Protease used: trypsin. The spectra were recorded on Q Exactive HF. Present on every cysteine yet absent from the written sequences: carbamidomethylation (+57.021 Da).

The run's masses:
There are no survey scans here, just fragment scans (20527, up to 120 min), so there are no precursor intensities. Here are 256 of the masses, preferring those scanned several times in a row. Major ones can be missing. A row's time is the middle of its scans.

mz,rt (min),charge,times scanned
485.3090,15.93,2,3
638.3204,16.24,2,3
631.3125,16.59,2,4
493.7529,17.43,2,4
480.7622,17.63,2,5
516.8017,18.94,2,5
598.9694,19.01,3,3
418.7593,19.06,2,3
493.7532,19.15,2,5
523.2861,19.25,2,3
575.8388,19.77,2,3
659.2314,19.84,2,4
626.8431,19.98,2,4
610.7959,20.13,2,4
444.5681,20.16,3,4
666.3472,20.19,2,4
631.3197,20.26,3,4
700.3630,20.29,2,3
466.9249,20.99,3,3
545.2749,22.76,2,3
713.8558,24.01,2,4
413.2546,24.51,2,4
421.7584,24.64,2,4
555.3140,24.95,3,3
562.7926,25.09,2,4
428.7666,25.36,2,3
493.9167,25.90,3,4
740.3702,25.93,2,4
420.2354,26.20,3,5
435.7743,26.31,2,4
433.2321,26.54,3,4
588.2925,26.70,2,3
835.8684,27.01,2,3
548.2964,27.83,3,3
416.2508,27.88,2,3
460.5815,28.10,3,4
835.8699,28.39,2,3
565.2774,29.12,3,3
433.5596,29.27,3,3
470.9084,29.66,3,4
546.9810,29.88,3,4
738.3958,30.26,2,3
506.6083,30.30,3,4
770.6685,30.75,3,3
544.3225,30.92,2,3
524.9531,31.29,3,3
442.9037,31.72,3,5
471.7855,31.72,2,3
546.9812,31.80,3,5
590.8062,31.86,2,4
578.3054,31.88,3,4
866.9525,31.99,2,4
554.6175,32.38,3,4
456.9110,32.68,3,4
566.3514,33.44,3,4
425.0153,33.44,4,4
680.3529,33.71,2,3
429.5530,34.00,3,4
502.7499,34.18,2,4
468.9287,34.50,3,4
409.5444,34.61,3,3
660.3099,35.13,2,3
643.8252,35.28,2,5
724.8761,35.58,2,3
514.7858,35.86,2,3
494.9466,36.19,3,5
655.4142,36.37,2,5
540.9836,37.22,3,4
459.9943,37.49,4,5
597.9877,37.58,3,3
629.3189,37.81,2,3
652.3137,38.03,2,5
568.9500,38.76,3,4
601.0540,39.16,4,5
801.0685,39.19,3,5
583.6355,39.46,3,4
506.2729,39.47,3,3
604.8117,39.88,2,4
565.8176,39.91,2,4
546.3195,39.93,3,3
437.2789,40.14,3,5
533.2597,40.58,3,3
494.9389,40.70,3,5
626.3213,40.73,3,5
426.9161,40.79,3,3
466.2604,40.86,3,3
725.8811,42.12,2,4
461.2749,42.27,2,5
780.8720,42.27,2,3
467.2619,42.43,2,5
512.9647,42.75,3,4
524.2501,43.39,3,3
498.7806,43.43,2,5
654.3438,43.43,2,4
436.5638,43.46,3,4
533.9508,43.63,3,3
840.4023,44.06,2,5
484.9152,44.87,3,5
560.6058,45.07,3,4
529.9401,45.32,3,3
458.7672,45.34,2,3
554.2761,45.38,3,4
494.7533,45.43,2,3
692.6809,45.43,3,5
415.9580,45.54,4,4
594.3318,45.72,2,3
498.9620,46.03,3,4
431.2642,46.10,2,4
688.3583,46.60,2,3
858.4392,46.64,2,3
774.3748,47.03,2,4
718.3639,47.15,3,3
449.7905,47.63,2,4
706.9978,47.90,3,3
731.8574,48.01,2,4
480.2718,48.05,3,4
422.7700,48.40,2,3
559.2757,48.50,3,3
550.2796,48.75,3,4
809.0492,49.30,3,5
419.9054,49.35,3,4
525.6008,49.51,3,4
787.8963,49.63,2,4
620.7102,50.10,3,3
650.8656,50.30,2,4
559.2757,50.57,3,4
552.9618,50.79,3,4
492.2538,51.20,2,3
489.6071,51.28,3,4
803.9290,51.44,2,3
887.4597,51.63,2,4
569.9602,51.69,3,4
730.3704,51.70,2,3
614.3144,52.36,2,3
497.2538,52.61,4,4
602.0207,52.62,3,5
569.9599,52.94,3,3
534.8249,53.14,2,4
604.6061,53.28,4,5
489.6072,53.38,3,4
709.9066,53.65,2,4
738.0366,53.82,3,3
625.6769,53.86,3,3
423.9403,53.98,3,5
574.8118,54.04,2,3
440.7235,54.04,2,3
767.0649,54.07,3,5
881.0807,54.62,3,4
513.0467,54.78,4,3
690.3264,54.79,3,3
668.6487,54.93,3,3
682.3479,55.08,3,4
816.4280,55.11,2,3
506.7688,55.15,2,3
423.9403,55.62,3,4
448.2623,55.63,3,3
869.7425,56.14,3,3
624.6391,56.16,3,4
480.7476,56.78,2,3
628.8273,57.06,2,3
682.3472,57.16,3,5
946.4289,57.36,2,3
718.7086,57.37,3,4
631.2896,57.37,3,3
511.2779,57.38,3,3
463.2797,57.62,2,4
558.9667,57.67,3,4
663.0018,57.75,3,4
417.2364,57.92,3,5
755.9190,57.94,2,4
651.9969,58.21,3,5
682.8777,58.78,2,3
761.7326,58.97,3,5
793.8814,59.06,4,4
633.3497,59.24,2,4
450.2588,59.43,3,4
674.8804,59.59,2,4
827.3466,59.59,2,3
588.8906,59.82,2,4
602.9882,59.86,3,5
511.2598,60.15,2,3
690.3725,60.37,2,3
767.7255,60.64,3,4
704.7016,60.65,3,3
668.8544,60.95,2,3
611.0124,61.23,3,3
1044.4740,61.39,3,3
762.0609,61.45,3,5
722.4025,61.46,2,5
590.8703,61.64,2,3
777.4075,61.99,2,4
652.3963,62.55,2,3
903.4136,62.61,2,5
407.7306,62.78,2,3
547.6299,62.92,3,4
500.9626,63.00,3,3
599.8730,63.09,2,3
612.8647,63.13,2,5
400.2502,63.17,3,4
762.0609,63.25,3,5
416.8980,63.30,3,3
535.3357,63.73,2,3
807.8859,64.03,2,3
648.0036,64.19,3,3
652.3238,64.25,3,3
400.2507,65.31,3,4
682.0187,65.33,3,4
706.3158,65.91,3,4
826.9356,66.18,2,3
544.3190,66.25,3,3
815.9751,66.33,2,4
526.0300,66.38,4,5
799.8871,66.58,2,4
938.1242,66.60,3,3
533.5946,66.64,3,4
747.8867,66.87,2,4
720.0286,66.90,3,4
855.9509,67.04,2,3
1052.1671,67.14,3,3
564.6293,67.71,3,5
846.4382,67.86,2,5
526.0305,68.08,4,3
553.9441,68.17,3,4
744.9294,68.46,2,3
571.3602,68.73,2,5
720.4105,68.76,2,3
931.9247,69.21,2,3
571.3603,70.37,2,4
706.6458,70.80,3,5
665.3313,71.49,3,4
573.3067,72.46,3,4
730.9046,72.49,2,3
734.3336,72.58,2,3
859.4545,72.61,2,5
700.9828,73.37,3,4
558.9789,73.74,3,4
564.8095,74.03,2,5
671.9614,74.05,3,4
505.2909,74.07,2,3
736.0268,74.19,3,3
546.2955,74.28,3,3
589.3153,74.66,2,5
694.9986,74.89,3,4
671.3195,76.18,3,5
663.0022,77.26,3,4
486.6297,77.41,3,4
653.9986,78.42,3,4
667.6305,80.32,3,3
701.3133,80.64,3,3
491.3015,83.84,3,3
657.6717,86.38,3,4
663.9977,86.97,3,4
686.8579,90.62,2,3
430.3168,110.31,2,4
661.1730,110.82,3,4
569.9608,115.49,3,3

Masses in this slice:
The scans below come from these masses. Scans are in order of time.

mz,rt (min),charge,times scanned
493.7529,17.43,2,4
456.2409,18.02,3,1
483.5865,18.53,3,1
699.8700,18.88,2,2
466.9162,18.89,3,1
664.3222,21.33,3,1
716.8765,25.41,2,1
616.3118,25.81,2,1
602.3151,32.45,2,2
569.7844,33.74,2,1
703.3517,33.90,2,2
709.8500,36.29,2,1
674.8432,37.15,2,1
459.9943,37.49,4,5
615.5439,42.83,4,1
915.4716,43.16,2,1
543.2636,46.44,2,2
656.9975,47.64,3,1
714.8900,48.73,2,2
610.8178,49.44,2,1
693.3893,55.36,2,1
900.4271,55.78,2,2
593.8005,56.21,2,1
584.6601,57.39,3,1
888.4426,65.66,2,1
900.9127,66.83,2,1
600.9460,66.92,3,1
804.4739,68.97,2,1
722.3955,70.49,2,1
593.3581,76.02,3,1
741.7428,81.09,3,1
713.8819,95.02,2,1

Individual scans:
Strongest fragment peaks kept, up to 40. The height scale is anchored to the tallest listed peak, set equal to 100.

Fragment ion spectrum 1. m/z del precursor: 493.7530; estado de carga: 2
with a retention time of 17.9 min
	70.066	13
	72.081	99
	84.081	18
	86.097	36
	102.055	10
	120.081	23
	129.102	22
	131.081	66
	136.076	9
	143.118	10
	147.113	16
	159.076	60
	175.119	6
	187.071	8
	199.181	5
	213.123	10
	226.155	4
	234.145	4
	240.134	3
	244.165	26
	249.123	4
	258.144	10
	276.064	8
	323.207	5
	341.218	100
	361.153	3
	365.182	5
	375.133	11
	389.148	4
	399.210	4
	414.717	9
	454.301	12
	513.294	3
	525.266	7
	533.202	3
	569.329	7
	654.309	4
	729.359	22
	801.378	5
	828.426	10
Best match: not identified

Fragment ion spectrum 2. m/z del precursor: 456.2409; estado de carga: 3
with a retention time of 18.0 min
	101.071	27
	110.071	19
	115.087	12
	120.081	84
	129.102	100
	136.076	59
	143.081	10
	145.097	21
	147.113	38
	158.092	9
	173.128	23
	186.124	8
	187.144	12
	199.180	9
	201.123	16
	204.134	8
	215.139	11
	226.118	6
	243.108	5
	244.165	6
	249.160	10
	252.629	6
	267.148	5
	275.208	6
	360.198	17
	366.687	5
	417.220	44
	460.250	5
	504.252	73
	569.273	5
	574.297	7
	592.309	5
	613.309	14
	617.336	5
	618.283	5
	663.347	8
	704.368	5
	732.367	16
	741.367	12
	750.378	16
Best match: KAAFSSASISGGAGR, probable, 90%
Peaks accounted for: immonium F = 120.081 | y1-NH3 = 158.092 | int GGAG = 243.108 | y6^2+ = 252.629 | y4 = 360.198 | b8-H2O^2+ = 366.687 | y5 = 417.220 | y6 = 504.252 | b6-H2O = 574.297 | b6 = 592.309 | y7 = 617.336 | b7 = 663.347 | y8 = 704.368 | b8-H2O = 732.367 | b8 = 750.378

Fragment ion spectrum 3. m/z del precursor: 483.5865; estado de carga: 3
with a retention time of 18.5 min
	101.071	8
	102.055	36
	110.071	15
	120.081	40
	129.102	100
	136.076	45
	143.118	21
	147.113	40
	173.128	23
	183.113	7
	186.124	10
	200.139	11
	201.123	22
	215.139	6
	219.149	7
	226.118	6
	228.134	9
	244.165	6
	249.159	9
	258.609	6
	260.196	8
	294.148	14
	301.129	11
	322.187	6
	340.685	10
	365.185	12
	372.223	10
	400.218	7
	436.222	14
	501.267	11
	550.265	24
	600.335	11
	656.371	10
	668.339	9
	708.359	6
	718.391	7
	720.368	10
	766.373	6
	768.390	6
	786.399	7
Best match: GKDVTVEGINAAM(+15.99)K, secure, 99%
Peaks accounted for: immonium E = 102.055 | y1-H2O = 129.102 | y1 = 147.113 | b2 = 186.124 | y2 = 294.148 | y3 = 365.185 | a4 = 372.223 | b4 = 400.218 | y4 = 436.222 | b5 = 501.267 | y5 = 550.265 | b6 = 600.335 | y7-CH4SO = 656.371 | y7 = 720.368 | b8-H2O = 768.390 | b8 = 786.399

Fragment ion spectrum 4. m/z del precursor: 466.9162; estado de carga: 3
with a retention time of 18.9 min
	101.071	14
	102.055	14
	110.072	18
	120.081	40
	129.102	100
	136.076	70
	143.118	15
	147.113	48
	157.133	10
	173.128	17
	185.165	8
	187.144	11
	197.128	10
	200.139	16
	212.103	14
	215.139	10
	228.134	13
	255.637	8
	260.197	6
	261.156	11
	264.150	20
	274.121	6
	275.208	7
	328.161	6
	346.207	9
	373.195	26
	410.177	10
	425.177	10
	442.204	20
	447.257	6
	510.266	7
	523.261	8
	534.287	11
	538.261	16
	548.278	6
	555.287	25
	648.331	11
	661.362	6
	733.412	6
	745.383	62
Best match: AGAQNIVPNSTGAAK, secure, 99%
Peaks accounted for: a2 = 101.071 | y1-H2O = 129.102 | y1 = 147.113 | y2-H2O = 200.139 | b4 = 328.161 | y4 = 346.207 | y8^2+ = 373.195 | b5-NH3 = 425.177 | b5 = 442.204 | y5 = 447.257 | y6 = 534.287 | b6-NH3 = 538.261 | b6 = 555.287 | y7 = 648.331 | y8 = 745.383

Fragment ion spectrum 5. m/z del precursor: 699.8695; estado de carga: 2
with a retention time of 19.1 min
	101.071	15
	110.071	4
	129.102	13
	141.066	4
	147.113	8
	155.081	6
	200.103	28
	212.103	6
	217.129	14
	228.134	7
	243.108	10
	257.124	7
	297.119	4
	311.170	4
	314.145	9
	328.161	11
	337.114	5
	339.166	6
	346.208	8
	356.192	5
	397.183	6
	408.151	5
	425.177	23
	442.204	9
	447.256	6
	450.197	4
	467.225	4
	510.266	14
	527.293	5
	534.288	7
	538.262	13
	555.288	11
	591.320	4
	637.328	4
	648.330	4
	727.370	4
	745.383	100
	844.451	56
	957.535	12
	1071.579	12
The same neutral mass as scan 4, at another charge and at about the same time. The peaks in common include that scan's b5, b6, y1, y4, y5, y6, y7 and y8.
Best match: AGAQNIVPNSTGAAK, secure, 99%
Peaks accounted for: a2 = 101.071 | y1-H2O = 129.102 | y1 = 147.113 | b3 = 200.103 | int PN = 212.103 | int NI = 228.134 | int QN = 243.108 | int GAQ = 257.124 | int VPN = 311.170 | int AQN = 314.145 | b4 = 328.161 | y4 = 346.208 | int QNI = 356.192 | b5-NH3 = 425.177 | b5 = 442.204 | y5 = 447.256 | a6 = 527.293 | y6 = 534.288 | b6-NH3 = 538.262 | b6 = 555.288 | y12-H2O^2+ = 591.320 | b7-NH3 = 637.328 | y7 = 648.330 | y8-H2O = 727.370 | y8 = 745.383 | y9 = 844.451 | y10 = 957.535 | y11 = 1071.579

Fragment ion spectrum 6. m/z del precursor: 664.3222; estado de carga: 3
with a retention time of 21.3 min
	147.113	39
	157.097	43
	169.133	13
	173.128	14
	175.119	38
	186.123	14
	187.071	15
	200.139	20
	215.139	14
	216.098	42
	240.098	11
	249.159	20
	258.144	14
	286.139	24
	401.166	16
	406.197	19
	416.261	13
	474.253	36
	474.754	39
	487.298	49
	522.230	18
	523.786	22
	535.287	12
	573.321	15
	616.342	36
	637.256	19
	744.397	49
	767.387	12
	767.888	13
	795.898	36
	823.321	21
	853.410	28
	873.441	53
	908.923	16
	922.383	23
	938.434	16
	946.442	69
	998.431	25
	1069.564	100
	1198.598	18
Best match: VGEDGPTHEPVEQEAQIR, secure, 99%
Peaks accounted for: b2 = 157.097 | y1 = 175.119 | int GE = 187.071 | a3 = 258.144 | b3 = 286.139 | b4 = 401.166 | y3 = 416.261 | y4 = 487.298 | y9^2+ = 535.287 | y5 = 616.342 | y6 = 744.397 | y13^2+ = 767.387 | y13^2+ isotope = 767.888 | y14^2+ = 795.898 | y15^2+ = 853.410 | y7 = 873.441 | b17^2+ = 908.923 | b9 = 922.383 | y17^2+ = 946.442 | y9 = 1069.564 | y10 = 1198.598

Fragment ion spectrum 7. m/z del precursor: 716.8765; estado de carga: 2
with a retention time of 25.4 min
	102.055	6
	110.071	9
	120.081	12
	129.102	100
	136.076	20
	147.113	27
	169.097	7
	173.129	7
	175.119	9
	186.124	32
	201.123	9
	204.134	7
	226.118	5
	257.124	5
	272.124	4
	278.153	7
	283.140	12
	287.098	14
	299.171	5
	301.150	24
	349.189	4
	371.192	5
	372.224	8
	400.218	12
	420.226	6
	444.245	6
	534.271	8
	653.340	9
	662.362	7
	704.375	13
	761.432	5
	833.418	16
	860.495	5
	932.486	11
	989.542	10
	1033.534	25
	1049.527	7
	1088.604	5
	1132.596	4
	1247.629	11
Compared with scan 3, the neutral mass is about 16.00 Da lighter. The peaks in common include that scan's b2, b4 and y1. Shifted by that mass: scan 3's y2 to 278.153, y3 to 349.189, y4 to 420.226, y5 to 534.271, y7 to 704.375.
Best match: GKDVTVEGINAAMK, secure, 99%
Peaks accounted for: immonium E = 102.055 | y1-H2O = 129.102 | y1 = 147.113 | b2-NH3 = 169.097 | int VT-CO = 173.129 | b2 = 186.124 | int VT = 201.123 | int NAA = 257.124 | y2 = 278.153 | b3-H2O = 283.140 | int INA = 299.171 | b3 = 301.150 | y3 = 349.189 | a4 = 372.224 | b4 = 400.218 | y4 = 420.226 | int KDVT = 444.245 | y5 = 534.271 | y7 = 704.375 | y8 = 833.418 | y9 = 932.486 | y10 = 1033.534 | y11 = 1132.596 | y12 = 1247.629

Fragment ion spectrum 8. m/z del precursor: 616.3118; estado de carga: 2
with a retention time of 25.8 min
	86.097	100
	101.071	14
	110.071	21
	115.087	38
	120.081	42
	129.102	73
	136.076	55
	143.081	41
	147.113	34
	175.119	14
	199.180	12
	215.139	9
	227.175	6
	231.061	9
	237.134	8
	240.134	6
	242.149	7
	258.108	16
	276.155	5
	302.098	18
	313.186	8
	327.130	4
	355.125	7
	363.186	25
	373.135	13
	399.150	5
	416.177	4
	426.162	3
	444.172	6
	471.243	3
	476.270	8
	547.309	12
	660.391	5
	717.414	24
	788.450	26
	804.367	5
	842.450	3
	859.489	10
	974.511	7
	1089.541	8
Best match: DAADAVVSNIEK, probable, 85%
Peaks accounted for: immonium L/I = 86.097 | y1-H2O = 129.102 | y1 = 147.113 | b3 = 258.108 | y2 = 276.155 | b4-H2O = 355.125 | b4 = 373.135 | a5 = 416.177 | b5-H2O = 426.162 | b5 = 444.172 | y7 = 788.450 | y8 = 859.489 | y9 = 974.511

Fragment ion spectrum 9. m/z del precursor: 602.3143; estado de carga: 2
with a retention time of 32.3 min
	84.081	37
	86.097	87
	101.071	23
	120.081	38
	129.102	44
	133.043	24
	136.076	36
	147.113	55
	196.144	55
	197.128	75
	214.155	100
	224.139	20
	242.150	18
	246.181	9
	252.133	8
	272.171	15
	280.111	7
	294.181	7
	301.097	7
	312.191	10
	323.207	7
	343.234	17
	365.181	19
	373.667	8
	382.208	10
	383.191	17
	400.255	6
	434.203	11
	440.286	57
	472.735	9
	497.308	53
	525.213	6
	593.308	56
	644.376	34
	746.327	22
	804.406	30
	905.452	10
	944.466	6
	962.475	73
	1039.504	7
Best match: QIGTCFGPPVK, secure, 99%
Peaks accounted for: immonium K-NH3 = 84.081 | immonium L/I = 86.097 | a1 = 101.071 | immonium F = 120.081 | y1-H2O = 129.102 | immonium C(cam) = 133.043 | y1 = 147.113 | int PV = 197.128 | a2 = 214.155 | b2-H2O = 224.139 | b2 = 242.150 | y2 = 246.181 | int GPP = 252.133 | int PPV = 294.181 | y3 = 343.234 | b4-H2O = 382.208 | b4-NH3 = 383.191 | y4 = 440.286 | y9-H2O^2+ = 472.735 | y5 = 497.308 | p-H2O^2+ = 593.308 | y6 = 644.376 | b7-H2O = 746.327 | y7 = 804.406 | y8 = 905.452 | y9-H2O = 944.466 | y9 = 962.475 | b10-H2O = 1039.504

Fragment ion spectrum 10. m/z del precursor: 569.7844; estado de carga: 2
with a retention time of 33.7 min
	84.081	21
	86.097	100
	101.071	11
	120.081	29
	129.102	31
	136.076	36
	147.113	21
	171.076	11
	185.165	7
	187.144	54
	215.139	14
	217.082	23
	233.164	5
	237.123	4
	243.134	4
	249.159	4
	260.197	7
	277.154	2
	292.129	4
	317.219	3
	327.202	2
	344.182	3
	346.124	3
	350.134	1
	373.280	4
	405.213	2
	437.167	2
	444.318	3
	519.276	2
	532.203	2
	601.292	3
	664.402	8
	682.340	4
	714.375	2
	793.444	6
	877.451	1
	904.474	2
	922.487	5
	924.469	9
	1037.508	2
Best match: TDEEGYALLK, secure, 99%
Peaks accounted for: immonium K-NH3 = 84.081 | immonium L/I = 86.097 | y1-H2O = 129.102 | immonium Y = 136.076 | y1 = 147.113 | b2 = 217.082 | y2 = 260.197 | int GYA = 292.129 | b3 = 346.124 | int EGY = 350.134 | y3 = 373.280 | int GYAL = 405.213 | y4 = 444.318 | y6 = 664.402 | y7 = 793.444 | y8-H2O = 904.474 | y8 = 922.487 | y9 = 1037.508

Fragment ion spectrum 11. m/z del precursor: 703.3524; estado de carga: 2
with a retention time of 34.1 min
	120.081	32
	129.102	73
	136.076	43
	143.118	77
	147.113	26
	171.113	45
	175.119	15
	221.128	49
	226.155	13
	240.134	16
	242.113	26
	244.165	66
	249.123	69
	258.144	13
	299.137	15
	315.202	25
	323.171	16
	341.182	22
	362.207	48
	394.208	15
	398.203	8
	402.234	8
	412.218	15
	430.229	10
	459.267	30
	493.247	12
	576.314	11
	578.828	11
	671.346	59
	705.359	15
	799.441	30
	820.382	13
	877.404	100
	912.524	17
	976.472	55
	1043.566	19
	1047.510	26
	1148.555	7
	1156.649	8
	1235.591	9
Best match: GLSTAVGDEGGFAPK, secure, 99%
Peaks accounted for: immonium F = 120.081 | y1-H2O = 129.102 | a2 = 143.118 | y1 = 147.113 | b2 = 171.113 | y2-H2O = 226.155 | b3-H2O = 240.134 | y2 = 244.165 | b3 = 258.144 | y3 = 315.202 | b4-H2O = 341.182 | a5 = 402.234 | b5-H2O = 412.218 | b5 = 430.229 | y6 = 576.314 | y7 = 705.359 | y8 = 820.382 | y9 = 877.404 | y10 = 976.472 | y11 = 1047.510 | y12 = 1148.555 | y13 = 1235.591

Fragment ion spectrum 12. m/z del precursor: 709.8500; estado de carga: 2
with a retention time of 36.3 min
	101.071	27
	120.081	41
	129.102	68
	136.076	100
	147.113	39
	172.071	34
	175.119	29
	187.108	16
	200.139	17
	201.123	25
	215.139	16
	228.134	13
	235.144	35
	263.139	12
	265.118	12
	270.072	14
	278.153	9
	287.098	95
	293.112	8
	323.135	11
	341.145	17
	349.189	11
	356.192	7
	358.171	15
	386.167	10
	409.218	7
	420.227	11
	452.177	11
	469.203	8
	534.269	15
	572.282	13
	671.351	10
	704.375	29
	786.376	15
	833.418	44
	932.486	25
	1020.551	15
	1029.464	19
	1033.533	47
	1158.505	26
Best match: GNDVTVEGINAAMK, secure, 99%
Peaks accounted for: y1-H2O = 129.102 | y1 = 147.113 | b2 = 172.071 | int IN-CO = 200.139 | int VT = 201.123 | int IN = 228.134 | b3-NH3 = 270.072 | y2 = 278.153 | b3 = 287.098 | y3 = 349.189 | int GINA = 356.192 | a4 = 358.171 | b4 = 386.167 | y4 = 420.227 | b5-H2O = 469.203 | y5 = 534.269 | y7 = 704.375 | y8 = 833.418 | y9 = 932.486 | y10 = 1033.533

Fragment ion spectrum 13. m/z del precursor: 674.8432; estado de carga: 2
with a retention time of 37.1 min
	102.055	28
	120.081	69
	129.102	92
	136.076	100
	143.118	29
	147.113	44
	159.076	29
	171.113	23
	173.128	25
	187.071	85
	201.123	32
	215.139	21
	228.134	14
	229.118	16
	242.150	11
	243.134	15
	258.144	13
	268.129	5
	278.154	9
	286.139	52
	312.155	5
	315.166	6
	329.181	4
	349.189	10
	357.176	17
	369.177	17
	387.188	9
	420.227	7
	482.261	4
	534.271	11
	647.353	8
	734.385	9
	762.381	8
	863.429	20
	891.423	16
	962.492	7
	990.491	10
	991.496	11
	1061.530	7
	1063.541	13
Best match: GEVTVESINAAMK, secure, 99%
Peaks accounted for: immonium E = 102.055 | y1-H2O = 129.102 | y1 = 147.113 | a2 = 159.076 | b2 = 187.071 | a3 = 258.144 | b3-H2O = 268.129 | y2 = 278.154 | b3 = 286.139 | int SIN = 315.166 | y3 = 349.189 | b4-H2O = 369.177 | b4 = 387.188 | y4 = 420.227 | y5 = 534.271 | y6 = 647.353 | y7 = 734.385 | y8 = 863.429 | y9 = 962.492 | y10 = 1063.541

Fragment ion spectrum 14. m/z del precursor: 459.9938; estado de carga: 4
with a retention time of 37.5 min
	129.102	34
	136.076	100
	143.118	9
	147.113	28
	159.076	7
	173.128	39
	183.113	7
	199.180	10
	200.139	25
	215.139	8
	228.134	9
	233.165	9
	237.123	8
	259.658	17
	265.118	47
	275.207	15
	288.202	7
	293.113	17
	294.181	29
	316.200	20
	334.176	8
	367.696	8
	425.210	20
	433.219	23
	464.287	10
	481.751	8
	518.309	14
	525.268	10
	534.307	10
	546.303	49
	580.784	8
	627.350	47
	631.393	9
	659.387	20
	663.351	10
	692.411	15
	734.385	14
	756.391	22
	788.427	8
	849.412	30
Best match: FRELLESLDAECVKK, secure, 99%
Peaks accounted for: y1-H2O = 129.102 | y1 = 147.113 | y2 = 275.207 | y6^2+ = 367.696 | y7^2+ = 425.210 | b3 = 433.219 | y8^2+ = 481.751 | a4 = 518.309 | y9^2+ = 525.268 | y4 = 534.307 | b4 = 546.303 | y10-H2O^2+ = 580.784 | a5 = 631.393 | b5 = 659.387 | y5 = 663.351 | y6 = 734.385 | b6 = 788.427 | y7 = 849.412

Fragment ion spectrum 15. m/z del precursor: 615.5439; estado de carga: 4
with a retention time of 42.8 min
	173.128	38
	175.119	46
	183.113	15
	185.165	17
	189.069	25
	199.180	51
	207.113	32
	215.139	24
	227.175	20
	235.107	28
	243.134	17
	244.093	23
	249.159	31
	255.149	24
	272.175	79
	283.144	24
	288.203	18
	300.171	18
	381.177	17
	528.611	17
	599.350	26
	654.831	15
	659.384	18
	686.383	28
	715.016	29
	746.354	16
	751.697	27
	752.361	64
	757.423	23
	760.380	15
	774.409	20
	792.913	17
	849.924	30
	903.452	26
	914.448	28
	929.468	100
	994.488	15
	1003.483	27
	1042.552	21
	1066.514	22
Best match: GMQDTVEDFKNKYEDEINKR, secure, 99%
Peaks accounted for: y1 = 175.119 | b2 = 189.069 | y12^3+ = 528.611 | y10^2+ = 654.831 | y5 = 659.384 | y17^3+ = 715.016 | y6 = 774.409 | y13^2+ = 849.924 | y7 = 903.452 | y14^2+ = 914.448 | y8 = 1066.514

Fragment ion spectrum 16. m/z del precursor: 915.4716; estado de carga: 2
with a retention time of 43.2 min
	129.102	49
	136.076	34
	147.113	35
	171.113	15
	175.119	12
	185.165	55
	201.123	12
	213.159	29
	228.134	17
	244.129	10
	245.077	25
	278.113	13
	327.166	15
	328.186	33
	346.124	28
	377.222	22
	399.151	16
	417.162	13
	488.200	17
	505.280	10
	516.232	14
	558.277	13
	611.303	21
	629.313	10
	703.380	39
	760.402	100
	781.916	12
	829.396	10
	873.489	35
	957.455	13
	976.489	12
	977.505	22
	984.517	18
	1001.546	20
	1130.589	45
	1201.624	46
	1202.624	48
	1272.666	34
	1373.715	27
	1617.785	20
Best match: VIDETAAEQLGPTQMVK, secure, 99%
Peaks accounted for: y1-H2O = 129.102 | y1 = 147.113 | int LG = 171.113 | a2 = 185.165 | b2 = 213.159 | int TAA = 244.129 | int DE = 245.077 | int PTQ = 327.166 | b3 = 328.186 | int DET = 346.124 | y3 = 377.222 | int DETA = 417.162 | y4 = 505.280 | b5 = 558.277 | b6-H2O = 611.303 | b6 = 629.313 | y6 = 703.380 | y7 = 760.402 | b8 = 829.396 | y8 = 873.489 | b9 = 957.455 | y9-NH3 = 984.517 | y9 = 1001.546 | y10 = 1130.589 | y11 = 1201.624 | y11 isotope = 1202.624 | y12 = 1272.666 | y13 = 1373.715 | y15 = 1617.785

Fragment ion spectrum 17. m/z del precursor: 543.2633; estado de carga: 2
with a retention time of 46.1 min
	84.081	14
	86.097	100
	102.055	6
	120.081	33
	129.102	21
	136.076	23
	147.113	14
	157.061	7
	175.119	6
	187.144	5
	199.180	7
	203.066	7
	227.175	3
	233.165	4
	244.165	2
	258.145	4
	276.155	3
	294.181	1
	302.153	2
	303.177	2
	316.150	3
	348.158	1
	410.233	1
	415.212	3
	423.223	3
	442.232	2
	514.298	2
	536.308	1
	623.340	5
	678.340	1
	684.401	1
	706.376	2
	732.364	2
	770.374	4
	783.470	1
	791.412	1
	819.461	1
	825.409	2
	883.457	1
Best match: SDLM(+15.99)SLFEK, favoured, 75%
Peaks accounted for: immonium K-NH3 = 84.081 | immonium L/I = 86.097 | immonium E = 102.055 | immonium F = 120.081 | y1-H2O = 129.102 | y1 = 147.113 | b2 = 203.066 | y2-H2O = 258.145 | y2 = 276.155 | b3 = 316.150 | int LM(+15.99)S = 348.158 | y7-CH4SO^2+ = 410.233 | y3 = 423.223 | y7^2+ = 442.232 | y4 = 536.308 | y5 = 623.340 | y6-CH4SO = 706.376 | y6 = 770.374 | y7-CH4SO = 819.461 | y7 = 883.457

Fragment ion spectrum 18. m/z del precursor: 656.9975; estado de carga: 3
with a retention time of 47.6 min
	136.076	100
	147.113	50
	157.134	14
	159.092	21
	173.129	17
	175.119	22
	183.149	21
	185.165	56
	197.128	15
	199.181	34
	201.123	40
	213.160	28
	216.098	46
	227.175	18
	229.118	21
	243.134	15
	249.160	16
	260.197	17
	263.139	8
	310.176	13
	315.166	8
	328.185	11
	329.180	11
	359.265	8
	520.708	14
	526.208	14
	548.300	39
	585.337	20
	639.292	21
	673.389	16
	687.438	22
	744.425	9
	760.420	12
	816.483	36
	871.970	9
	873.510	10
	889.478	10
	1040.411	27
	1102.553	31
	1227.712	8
Best match: AGMHELN(+0.98)GNDIESIQVLK, favoured, 75%; AGMHELNGN(+0.98)DIESIQVLK, outside chance, 15%
Fragments explained for the first candidate: y1 = 147.113 | y2 = 260.197 | int SIQ = 329.180 | y3 = 359.265 | b10^2+ = 520.708 | b5 = 526.208 | b6 = 639.292 | y6 = 687.438 | y7 = 816.483 | b10 = 1040.411

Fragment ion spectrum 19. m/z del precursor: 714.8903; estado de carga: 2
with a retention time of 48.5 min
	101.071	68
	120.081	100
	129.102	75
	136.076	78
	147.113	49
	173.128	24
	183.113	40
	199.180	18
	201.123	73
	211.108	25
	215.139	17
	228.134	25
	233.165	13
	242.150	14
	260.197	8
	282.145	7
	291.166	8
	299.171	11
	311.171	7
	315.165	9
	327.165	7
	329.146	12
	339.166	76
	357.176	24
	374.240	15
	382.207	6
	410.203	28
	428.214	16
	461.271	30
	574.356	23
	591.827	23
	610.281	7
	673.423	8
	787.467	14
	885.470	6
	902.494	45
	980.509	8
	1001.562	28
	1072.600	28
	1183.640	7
Best match: EVQAVDNVLSNIK, secure, 99%
Peaks accounted for: immonium Q = 101.071 | y1-H2O = 129.102 | y1 = 147.113 | a2 = 201.123 | b2-H2O = 211.108 | int VQ = 228.134 | y2 = 260.197 | int VQA = 299.171 | int LSN = 315.165 | int VDN = 329.146 | b3-H2O = 339.166 | b3 = 357.176 | y3 = 374.240 | b4-H2O = 410.203 | b4 = 428.214 | y4 = 461.271 | y5 = 574.356 | y11-H2O^2+ = 591.827 | y6 = 673.423 | y7 = 787.467 | y8-NH3 = 885.470 | y8 = 902.494 | y9 = 1001.562 | y10 = 1072.600 | y11-NH3 = 1183.640

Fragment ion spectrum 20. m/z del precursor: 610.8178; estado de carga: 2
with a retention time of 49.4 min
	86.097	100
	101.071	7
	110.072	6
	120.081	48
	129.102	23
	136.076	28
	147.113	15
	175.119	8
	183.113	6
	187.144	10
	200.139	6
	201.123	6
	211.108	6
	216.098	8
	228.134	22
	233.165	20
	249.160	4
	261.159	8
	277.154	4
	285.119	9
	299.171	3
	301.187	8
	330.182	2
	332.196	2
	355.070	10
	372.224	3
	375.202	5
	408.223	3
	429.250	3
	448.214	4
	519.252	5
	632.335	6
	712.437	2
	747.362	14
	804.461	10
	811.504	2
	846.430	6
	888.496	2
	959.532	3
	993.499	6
Best match: INFVDLAGSER, uncertain, 50%; LNFVDLAGSER, uncertain, 50%
Fragments explained for the first candidate: immonium L/I = 86.097 | immonium F = 120.081 | y1 = 175.119 | a2 = 200.139 | b2-NH3 = 211.108 | int AGS = 216.098 | b2 = 228.134 | b3 = 375.202 | y4 = 448.214 | y5 = 519.252 | y6 = 632.335 | y7 = 747.362 | y8 = 846.430 | y9 = 993.499

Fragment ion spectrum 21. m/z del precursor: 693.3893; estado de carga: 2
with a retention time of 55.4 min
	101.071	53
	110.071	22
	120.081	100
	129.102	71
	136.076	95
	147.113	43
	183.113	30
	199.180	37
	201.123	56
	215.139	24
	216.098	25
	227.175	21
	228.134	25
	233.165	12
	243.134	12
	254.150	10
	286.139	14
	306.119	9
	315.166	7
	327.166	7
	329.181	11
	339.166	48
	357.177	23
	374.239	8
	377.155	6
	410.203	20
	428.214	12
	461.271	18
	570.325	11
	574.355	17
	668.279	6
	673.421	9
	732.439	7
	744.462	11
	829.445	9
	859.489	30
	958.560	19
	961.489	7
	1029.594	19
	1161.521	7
Best match: EVQAVDAVLSNIK, secure, 99%
Peaks accounted for: immonium Q = 101.071 | y1-H2O = 129.102 | y1 = 147.113 | a2 = 201.123 | int AVD = 286.139 | int LSN = 315.166 | a3 = 329.181 | b3-H2O = 339.166 | b3 = 357.177 | y3 = 374.239 | b4-H2O = 410.203 | b4 = 428.214 | y4 = 461.271 | y11-H2O^2+ = 570.325 | y5 = 574.355 | y6 = 673.421 | y7 = 744.462 | y8 = 859.489 | y9 = 958.560 | y10 = 1029.594

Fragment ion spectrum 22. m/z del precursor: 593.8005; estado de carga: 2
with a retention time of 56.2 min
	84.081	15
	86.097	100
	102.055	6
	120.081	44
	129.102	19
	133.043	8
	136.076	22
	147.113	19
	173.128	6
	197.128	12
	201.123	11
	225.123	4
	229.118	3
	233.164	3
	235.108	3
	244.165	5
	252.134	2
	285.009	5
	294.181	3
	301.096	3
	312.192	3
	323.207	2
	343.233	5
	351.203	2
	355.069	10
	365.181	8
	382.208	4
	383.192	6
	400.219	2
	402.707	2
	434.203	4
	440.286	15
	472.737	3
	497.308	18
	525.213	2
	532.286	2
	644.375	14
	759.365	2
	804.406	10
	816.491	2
Against scan 9, this peptide measures about 17.03 Da lighter. The peaks in common include scan 9's y1, y3, y4, y5, y6 and y7. Moved by the same mass: that scan's b2 to 225.123.
Best match: (-17.03)-QIGTCFGPPVK, secure, 99%
Peaks accounted for: immonium K-NH3 = 84.081 | immonium L/I = 86.097 | immonium F = 120.081 | y1-H2O = 129.102 | immonium C(cam) = 133.043 | y1 = 147.113 | a2 = 197.128 | b2 = 225.123 | int GPP = 252.134 | int PPV = 294.181 | y3 = 343.233 | int GPPV = 351.203 | b4-H2O = 365.181 | b4 = 383.192 | y7^2+ = 402.707 | y4 = 440.286 | y9-H2O^2+ = 472.737 | y5 = 497.308 | b5-H2O = 525.213 | y6 = 644.375 | y7 = 804.406

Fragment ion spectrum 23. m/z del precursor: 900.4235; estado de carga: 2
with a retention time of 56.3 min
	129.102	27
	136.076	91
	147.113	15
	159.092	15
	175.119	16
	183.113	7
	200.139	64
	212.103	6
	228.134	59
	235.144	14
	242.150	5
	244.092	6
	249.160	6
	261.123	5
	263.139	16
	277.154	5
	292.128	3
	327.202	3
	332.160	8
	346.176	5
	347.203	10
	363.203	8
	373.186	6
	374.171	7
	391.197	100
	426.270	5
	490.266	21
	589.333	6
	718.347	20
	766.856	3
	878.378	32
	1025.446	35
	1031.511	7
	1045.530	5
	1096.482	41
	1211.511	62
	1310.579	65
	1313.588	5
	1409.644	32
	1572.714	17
Best match: NLYVVDAFCGANEATR, secure, 99%
Peaks accounted for: immonium Y = 136.076 | y1 = 175.119 | a2 = 200.139 | b2 = 228.134 | int YV-CO = 235.144 | int NE = 244.092 | int LY-CO = 249.160 | int YV = 263.139 | int LY = 277.154 | y3 = 347.203 | a3 = 363.203 | b3-H2O = 373.186 | b3-NH3 = 374.171 | b3 = 391.197 | b4 = 490.266 | b5 = 589.333 | y7 = 718.347 | y8 = 878.378 | y9 = 1025.446 | y10 = 1096.482 | y11 = 1211.511 | y12 = 1310.579 | y13 = 1409.644 | y14 = 1572.714

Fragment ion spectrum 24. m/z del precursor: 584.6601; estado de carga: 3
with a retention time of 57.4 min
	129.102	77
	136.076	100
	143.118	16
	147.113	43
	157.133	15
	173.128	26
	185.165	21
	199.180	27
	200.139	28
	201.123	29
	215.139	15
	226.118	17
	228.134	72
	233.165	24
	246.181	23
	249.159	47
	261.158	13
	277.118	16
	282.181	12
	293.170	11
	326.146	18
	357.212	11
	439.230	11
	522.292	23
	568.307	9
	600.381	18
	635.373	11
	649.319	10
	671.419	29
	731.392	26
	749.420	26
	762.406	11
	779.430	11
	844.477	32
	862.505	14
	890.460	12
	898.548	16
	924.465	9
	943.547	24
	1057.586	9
Best match: LYDKEIQINIFEVK, secure, 99%
Peaks accounted for: y1-H2O = 129.102 | immonium Y = 136.076 | y1 = 147.113 | y2 = 246.181 | a2 = 249.159 | y3-H2O = 357.212 | y4 = 522.292 | y5 = 635.373 | b5 = 649.319 | y6 = 749.420 | b6 = 762.406 | y7 = 862.505 | b7 = 890.460

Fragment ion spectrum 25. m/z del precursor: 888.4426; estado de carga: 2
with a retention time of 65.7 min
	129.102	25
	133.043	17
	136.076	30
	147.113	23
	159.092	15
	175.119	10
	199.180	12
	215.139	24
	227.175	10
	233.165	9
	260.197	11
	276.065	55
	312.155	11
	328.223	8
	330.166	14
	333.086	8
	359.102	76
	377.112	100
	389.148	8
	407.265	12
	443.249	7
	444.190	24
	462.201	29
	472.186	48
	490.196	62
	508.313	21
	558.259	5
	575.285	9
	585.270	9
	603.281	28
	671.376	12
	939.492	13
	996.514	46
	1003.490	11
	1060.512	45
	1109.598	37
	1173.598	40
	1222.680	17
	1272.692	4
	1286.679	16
Best match: VNEM(+15.99)IIGGGM(+15.99)AYTFLK, secure, 99%
Peaks accounted for: y1-H2O = 129.102 | immonium Y = 136.076 | y1 = 147.113 | y2 = 260.197 | y3 = 407.265 | a4 = 462.201 | b4-H2O = 472.186 | b4 = 490.196 | y4 = 508.313 | a5 = 575.285 | b5-H2O = 585.270 | b5 = 603.281 | y5 = 671.376 | y9-CH4SO = 939.492 | y10-CH4SO = 996.514 | y9 = 1003.490 | y10 = 1060.512 | y11-CH4SO = 1109.598 | y11 = 1173.598 | y12-CH4SO = 1222.680 | y12 = 1286.679

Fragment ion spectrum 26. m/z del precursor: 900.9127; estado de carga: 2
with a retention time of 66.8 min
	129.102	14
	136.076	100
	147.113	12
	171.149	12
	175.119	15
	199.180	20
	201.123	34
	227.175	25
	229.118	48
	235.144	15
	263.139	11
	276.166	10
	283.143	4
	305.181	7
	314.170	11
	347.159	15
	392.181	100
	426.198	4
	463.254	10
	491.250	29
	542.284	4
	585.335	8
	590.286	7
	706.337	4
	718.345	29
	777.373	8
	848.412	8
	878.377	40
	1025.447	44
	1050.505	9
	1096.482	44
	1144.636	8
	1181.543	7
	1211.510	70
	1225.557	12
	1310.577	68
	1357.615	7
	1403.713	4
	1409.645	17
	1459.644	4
Relative to scan 23, this peptide measures about 0.98 Da heavier. The peaks in common include that scan's y1, y7, y8, y9, y10, y11, y12 and y13. Moved by the same mass: scan 23's b2 to 229.118, b3 to 392.181, b4 to 491.250.
Best match: N(+0.98)LYVVDAFCGANEATR, secure, 98%
Peaks accounted for: immonium Y = 136.076 | y1 = 175.119 | a2 = 201.123 | b2 = 229.118 | int YV-CO = 235.144 | int YV = 263.139 | y2 = 276.166 | int VVD = 314.170 | b3 = 392.181 | a4 = 463.254 | b4 = 491.250 | y5 = 590.286 | y7 = 718.345 | y8 = 878.377 | y9 = 1025.447 | y10 = 1096.482 | y11 = 1211.510 | y12 = 1310.577 | y13 = 1409.645

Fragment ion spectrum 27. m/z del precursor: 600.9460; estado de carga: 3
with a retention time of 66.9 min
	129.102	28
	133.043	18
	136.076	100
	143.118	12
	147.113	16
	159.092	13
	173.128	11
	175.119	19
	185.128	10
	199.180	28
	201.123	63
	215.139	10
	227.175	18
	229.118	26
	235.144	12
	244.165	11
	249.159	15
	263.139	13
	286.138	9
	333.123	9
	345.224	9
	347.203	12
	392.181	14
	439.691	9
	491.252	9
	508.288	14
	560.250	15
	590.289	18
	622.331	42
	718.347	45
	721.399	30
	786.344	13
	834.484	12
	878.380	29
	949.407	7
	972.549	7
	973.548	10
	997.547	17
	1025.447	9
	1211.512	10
The same neutral mass as scan 26, in a different charge state and at about the same time. Shared peaks include that scan's b3, b4, y1, y5, y7, y8, y9 and y11.
Best match: N(+0.98)LYVVDAFCGANEATR, probable, 95%
Peaks accounted for: immonium C(cam) = 133.043 | immonium Y = 136.076 | y1 = 175.119 | a2 = 201.123 | b2 = 229.118 | int YV-CO = 235.144 | int YV = 263.139 | int VDA = 286.138 | y3 = 347.203 | b3 = 392.181 | y8^2+ = 439.691 | b4 = 491.252 | y5 = 590.289 | y7 = 718.347 | y8 = 878.380 | y9 = 1025.447 | y11 = 1211.512

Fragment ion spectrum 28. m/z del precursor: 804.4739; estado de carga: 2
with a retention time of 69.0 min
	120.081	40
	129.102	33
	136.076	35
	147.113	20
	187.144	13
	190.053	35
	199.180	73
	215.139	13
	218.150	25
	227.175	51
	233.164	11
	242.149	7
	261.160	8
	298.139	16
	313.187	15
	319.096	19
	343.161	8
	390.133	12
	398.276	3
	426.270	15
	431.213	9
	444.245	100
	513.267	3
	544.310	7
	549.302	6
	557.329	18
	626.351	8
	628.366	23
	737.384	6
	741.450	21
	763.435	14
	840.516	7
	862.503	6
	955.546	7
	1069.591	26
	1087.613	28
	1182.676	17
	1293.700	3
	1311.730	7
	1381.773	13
Best match: LIAQLNDVLALPEAK, secure, 99%
Peaks accounted for: y1-H2O = 129.102 | y1 = 147.113 | a2 = 199.180 | y2 = 218.150 | b2 = 227.175 | int QL = 242.149 | int PEA = 298.139 | int IAQ = 313.187 | int LND = 343.161 | a4 = 398.276 | b4 = 426.270 | y4 = 444.245 | y5 = 557.329 | y6 = 628.366 | y7 = 741.450 | y8 = 840.516 | y9 = 955.546 | y10 = 1069.591 | y11 = 1182.676 | y12-NH3 = 1293.700 | y13 = 1381.773

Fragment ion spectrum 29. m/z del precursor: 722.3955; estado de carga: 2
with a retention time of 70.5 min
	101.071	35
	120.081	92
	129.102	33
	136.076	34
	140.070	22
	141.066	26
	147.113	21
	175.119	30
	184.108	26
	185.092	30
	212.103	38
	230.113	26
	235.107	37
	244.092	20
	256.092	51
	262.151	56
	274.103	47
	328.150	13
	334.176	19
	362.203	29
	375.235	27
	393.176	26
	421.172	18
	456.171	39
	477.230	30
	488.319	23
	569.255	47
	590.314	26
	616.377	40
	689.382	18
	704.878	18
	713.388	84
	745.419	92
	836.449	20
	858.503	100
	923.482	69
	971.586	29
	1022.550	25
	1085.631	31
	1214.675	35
Best match: QTENLLEQLISR, secure, 99%
Peaks accounted for: a1 = 101.071 | y1 = 175.119 | b2-H2O = 212.103 | b2 = 230.113 | int EN = 244.092 | y2 = 262.151 | y3 = 375.235 | b4-NH3 = 456.171 | y4 = 488.319 | b5-NH3 = 569.255 | y5 = 616.377 | p-H2O^2+ = 713.388 | y6 = 745.419 | y7 = 858.503 | y8 = 971.586 | y9 = 1085.631 | y10 = 1214.675

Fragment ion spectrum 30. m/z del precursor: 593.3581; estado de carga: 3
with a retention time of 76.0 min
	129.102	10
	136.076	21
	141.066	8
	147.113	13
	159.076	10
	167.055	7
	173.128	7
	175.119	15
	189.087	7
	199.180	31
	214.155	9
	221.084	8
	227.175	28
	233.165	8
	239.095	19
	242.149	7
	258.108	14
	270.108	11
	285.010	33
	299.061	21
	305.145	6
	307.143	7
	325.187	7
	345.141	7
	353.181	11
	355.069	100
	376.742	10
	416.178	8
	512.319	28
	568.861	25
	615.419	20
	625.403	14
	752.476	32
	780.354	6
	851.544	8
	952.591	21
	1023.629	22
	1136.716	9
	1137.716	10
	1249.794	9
Best match: ASEQILLATVHTLLLR, secure, 99%
Peaks accounted for: b2-H2O = 141.066 | b2 = 159.076 | y1 = 175.119 | b3-H2O = 270.108 | int SEQ = 345.141 | y6^2+ = 376.742 | b4 = 416.178 | y9^2+ = 512.319 | y10^2+ = 568.861 | y5 = 615.419 | y11^2+ = 625.403 | y6 = 752.476 | y7 = 851.544 | y8 = 952.591 | y9 = 1023.629 | y10 = 1136.716 | y10 isotope = 1137.716 | y11 = 1249.794

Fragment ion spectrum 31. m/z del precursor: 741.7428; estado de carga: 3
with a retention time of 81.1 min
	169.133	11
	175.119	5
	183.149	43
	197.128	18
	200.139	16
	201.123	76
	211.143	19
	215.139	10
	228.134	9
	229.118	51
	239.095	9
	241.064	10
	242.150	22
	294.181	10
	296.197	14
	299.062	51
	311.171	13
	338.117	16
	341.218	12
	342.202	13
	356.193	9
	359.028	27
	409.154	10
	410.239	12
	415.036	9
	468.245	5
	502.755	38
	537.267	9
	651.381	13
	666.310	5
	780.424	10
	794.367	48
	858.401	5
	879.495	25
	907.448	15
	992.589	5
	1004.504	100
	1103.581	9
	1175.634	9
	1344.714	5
Best match: DILGANPVVIQVPIGAEENFK, secure, 99%
Peaks accounted for: int PV-CO = 169.133 | int PI-CO = 183.149 | int PV = 197.128 | int QV-CO = 200.139 | a2 = 201.123 | int PI = 211.143 | int QV = 228.134 | b2 = 229.118 | int IQ = 242.150 | y2 = 294.181 | int PVV = 296.197 | int NPV = 311.171 | int VIQ = 341.218 | b3 = 342.202 | int LGAN = 356.193 | int NPVV = 410.239 | int PIGAE = 468.245 | y9^2+ = 502.755 | y4 = 537.267 | y5 = 666.310 | b8 = 780.424 | y7 = 794.367 | b9 = 879.495 | y8 = 907.448 | y9 = 1004.504 | y10 = 1103.581 | y12 = 1344.714

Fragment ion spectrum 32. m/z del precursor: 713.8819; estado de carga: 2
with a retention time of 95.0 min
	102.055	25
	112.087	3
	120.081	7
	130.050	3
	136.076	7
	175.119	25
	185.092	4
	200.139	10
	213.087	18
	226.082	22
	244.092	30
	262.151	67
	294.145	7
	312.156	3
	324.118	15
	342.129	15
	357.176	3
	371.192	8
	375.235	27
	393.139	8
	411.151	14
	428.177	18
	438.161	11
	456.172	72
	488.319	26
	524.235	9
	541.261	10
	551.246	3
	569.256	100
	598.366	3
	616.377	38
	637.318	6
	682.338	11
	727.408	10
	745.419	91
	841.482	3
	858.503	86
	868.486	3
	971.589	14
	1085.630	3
Relative to scan 29, this peptide measures about 17.03 Da lighter. Recurring here: scan 29's y2, y3, y4, y5, y6, y7, y8 and y9. Moved by the same mass: scan 29's b2 to 213.087.
Best match: (-17.03)-QTENLLEQLISR, secure, 99%
Peaks accounted for: immonium E = 102.055 | immonium R-NH3 = 112.087 | y1 = 175.119 | a2 = 185.092 | b2 = 213.087 | int EN-H2O = 226.082 | int EN = 244.092 | y2 = 262.151 | b3-H2O = 324.118 | b3 = 342.129 | int ENL = 357.176 | int LEQ = 371.192 | y3 = 375.235 | a4 = 428.177 | b4-H2O = 438.161 | b4 = 456.172 | y4 = 488.319 | a5 = 541.261 | b5-H2O = 551.246 | b5 = 569.256 | y5-H2O = 598.366 | y5 = 616.377 | b6 = 682.338 | y6-H2O = 727.408 | y6 = 745.419 | y7-NH3 = 841.482 | y7 = 858.503 | y8 = 971.589 | y9 = 1085.630

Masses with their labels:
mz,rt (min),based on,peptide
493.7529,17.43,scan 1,unknown
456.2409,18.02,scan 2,KAAFSSASISGGAGR
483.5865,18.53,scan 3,GKDVTVEGINAAM(+15.99)K
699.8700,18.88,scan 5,AGAQNIVPNSTGAAK
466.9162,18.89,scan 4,AGAQNIVPNSTGAAK
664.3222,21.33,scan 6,VGEDGPTHEPVEQEAQIR
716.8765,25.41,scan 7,GKDVTVEGINAAMK
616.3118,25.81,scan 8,DAADAVVSNIEK
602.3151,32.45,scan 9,QIGTCFGPPVK
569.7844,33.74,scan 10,TDEEGYALLK
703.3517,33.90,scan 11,GLSTAVGDEGGFAPK
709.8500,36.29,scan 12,GNDVTVEGINAAMK
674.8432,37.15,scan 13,GEVTVESINAAMK
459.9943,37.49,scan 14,FRELLESLDAECVKK
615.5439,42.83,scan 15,GMQDTVEDFKNKYEDEINKR
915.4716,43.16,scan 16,VIDETAAEQLGPTQMVK
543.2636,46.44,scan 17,SDLM(+15.99)SLFEK (uncertain)
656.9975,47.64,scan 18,AGMHELN(+0.98)GNDIESIQVLK (site uncertain)
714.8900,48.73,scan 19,EVQAVDNVLSNIK
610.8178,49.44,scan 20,INFVDLAGSER (I or L uncertain)
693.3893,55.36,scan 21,EVQAVDAVLSNIK
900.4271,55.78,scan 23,NLYVVDAFCGANEATR
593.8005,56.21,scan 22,(-17.03)-QIGTCFGPPVK
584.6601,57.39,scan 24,LYDKEIQINIFEVK
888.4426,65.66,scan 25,VNEM(+15.99)IIGGGM(+15.99)AYTFLK
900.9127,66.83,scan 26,N(+0.98)LYVVDAFCGANEATR
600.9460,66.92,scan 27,N(+0.98)LYVVDAFCGANEATR
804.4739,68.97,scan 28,LIAQLNDVLALPEAK
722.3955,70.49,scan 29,QTENLLEQLISR
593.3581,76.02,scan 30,ASEQILLATVHTLLLR
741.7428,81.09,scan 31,DILGANPVVIQVPIGAEENFK
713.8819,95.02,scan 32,(-17.03)-QTENLLEQLISR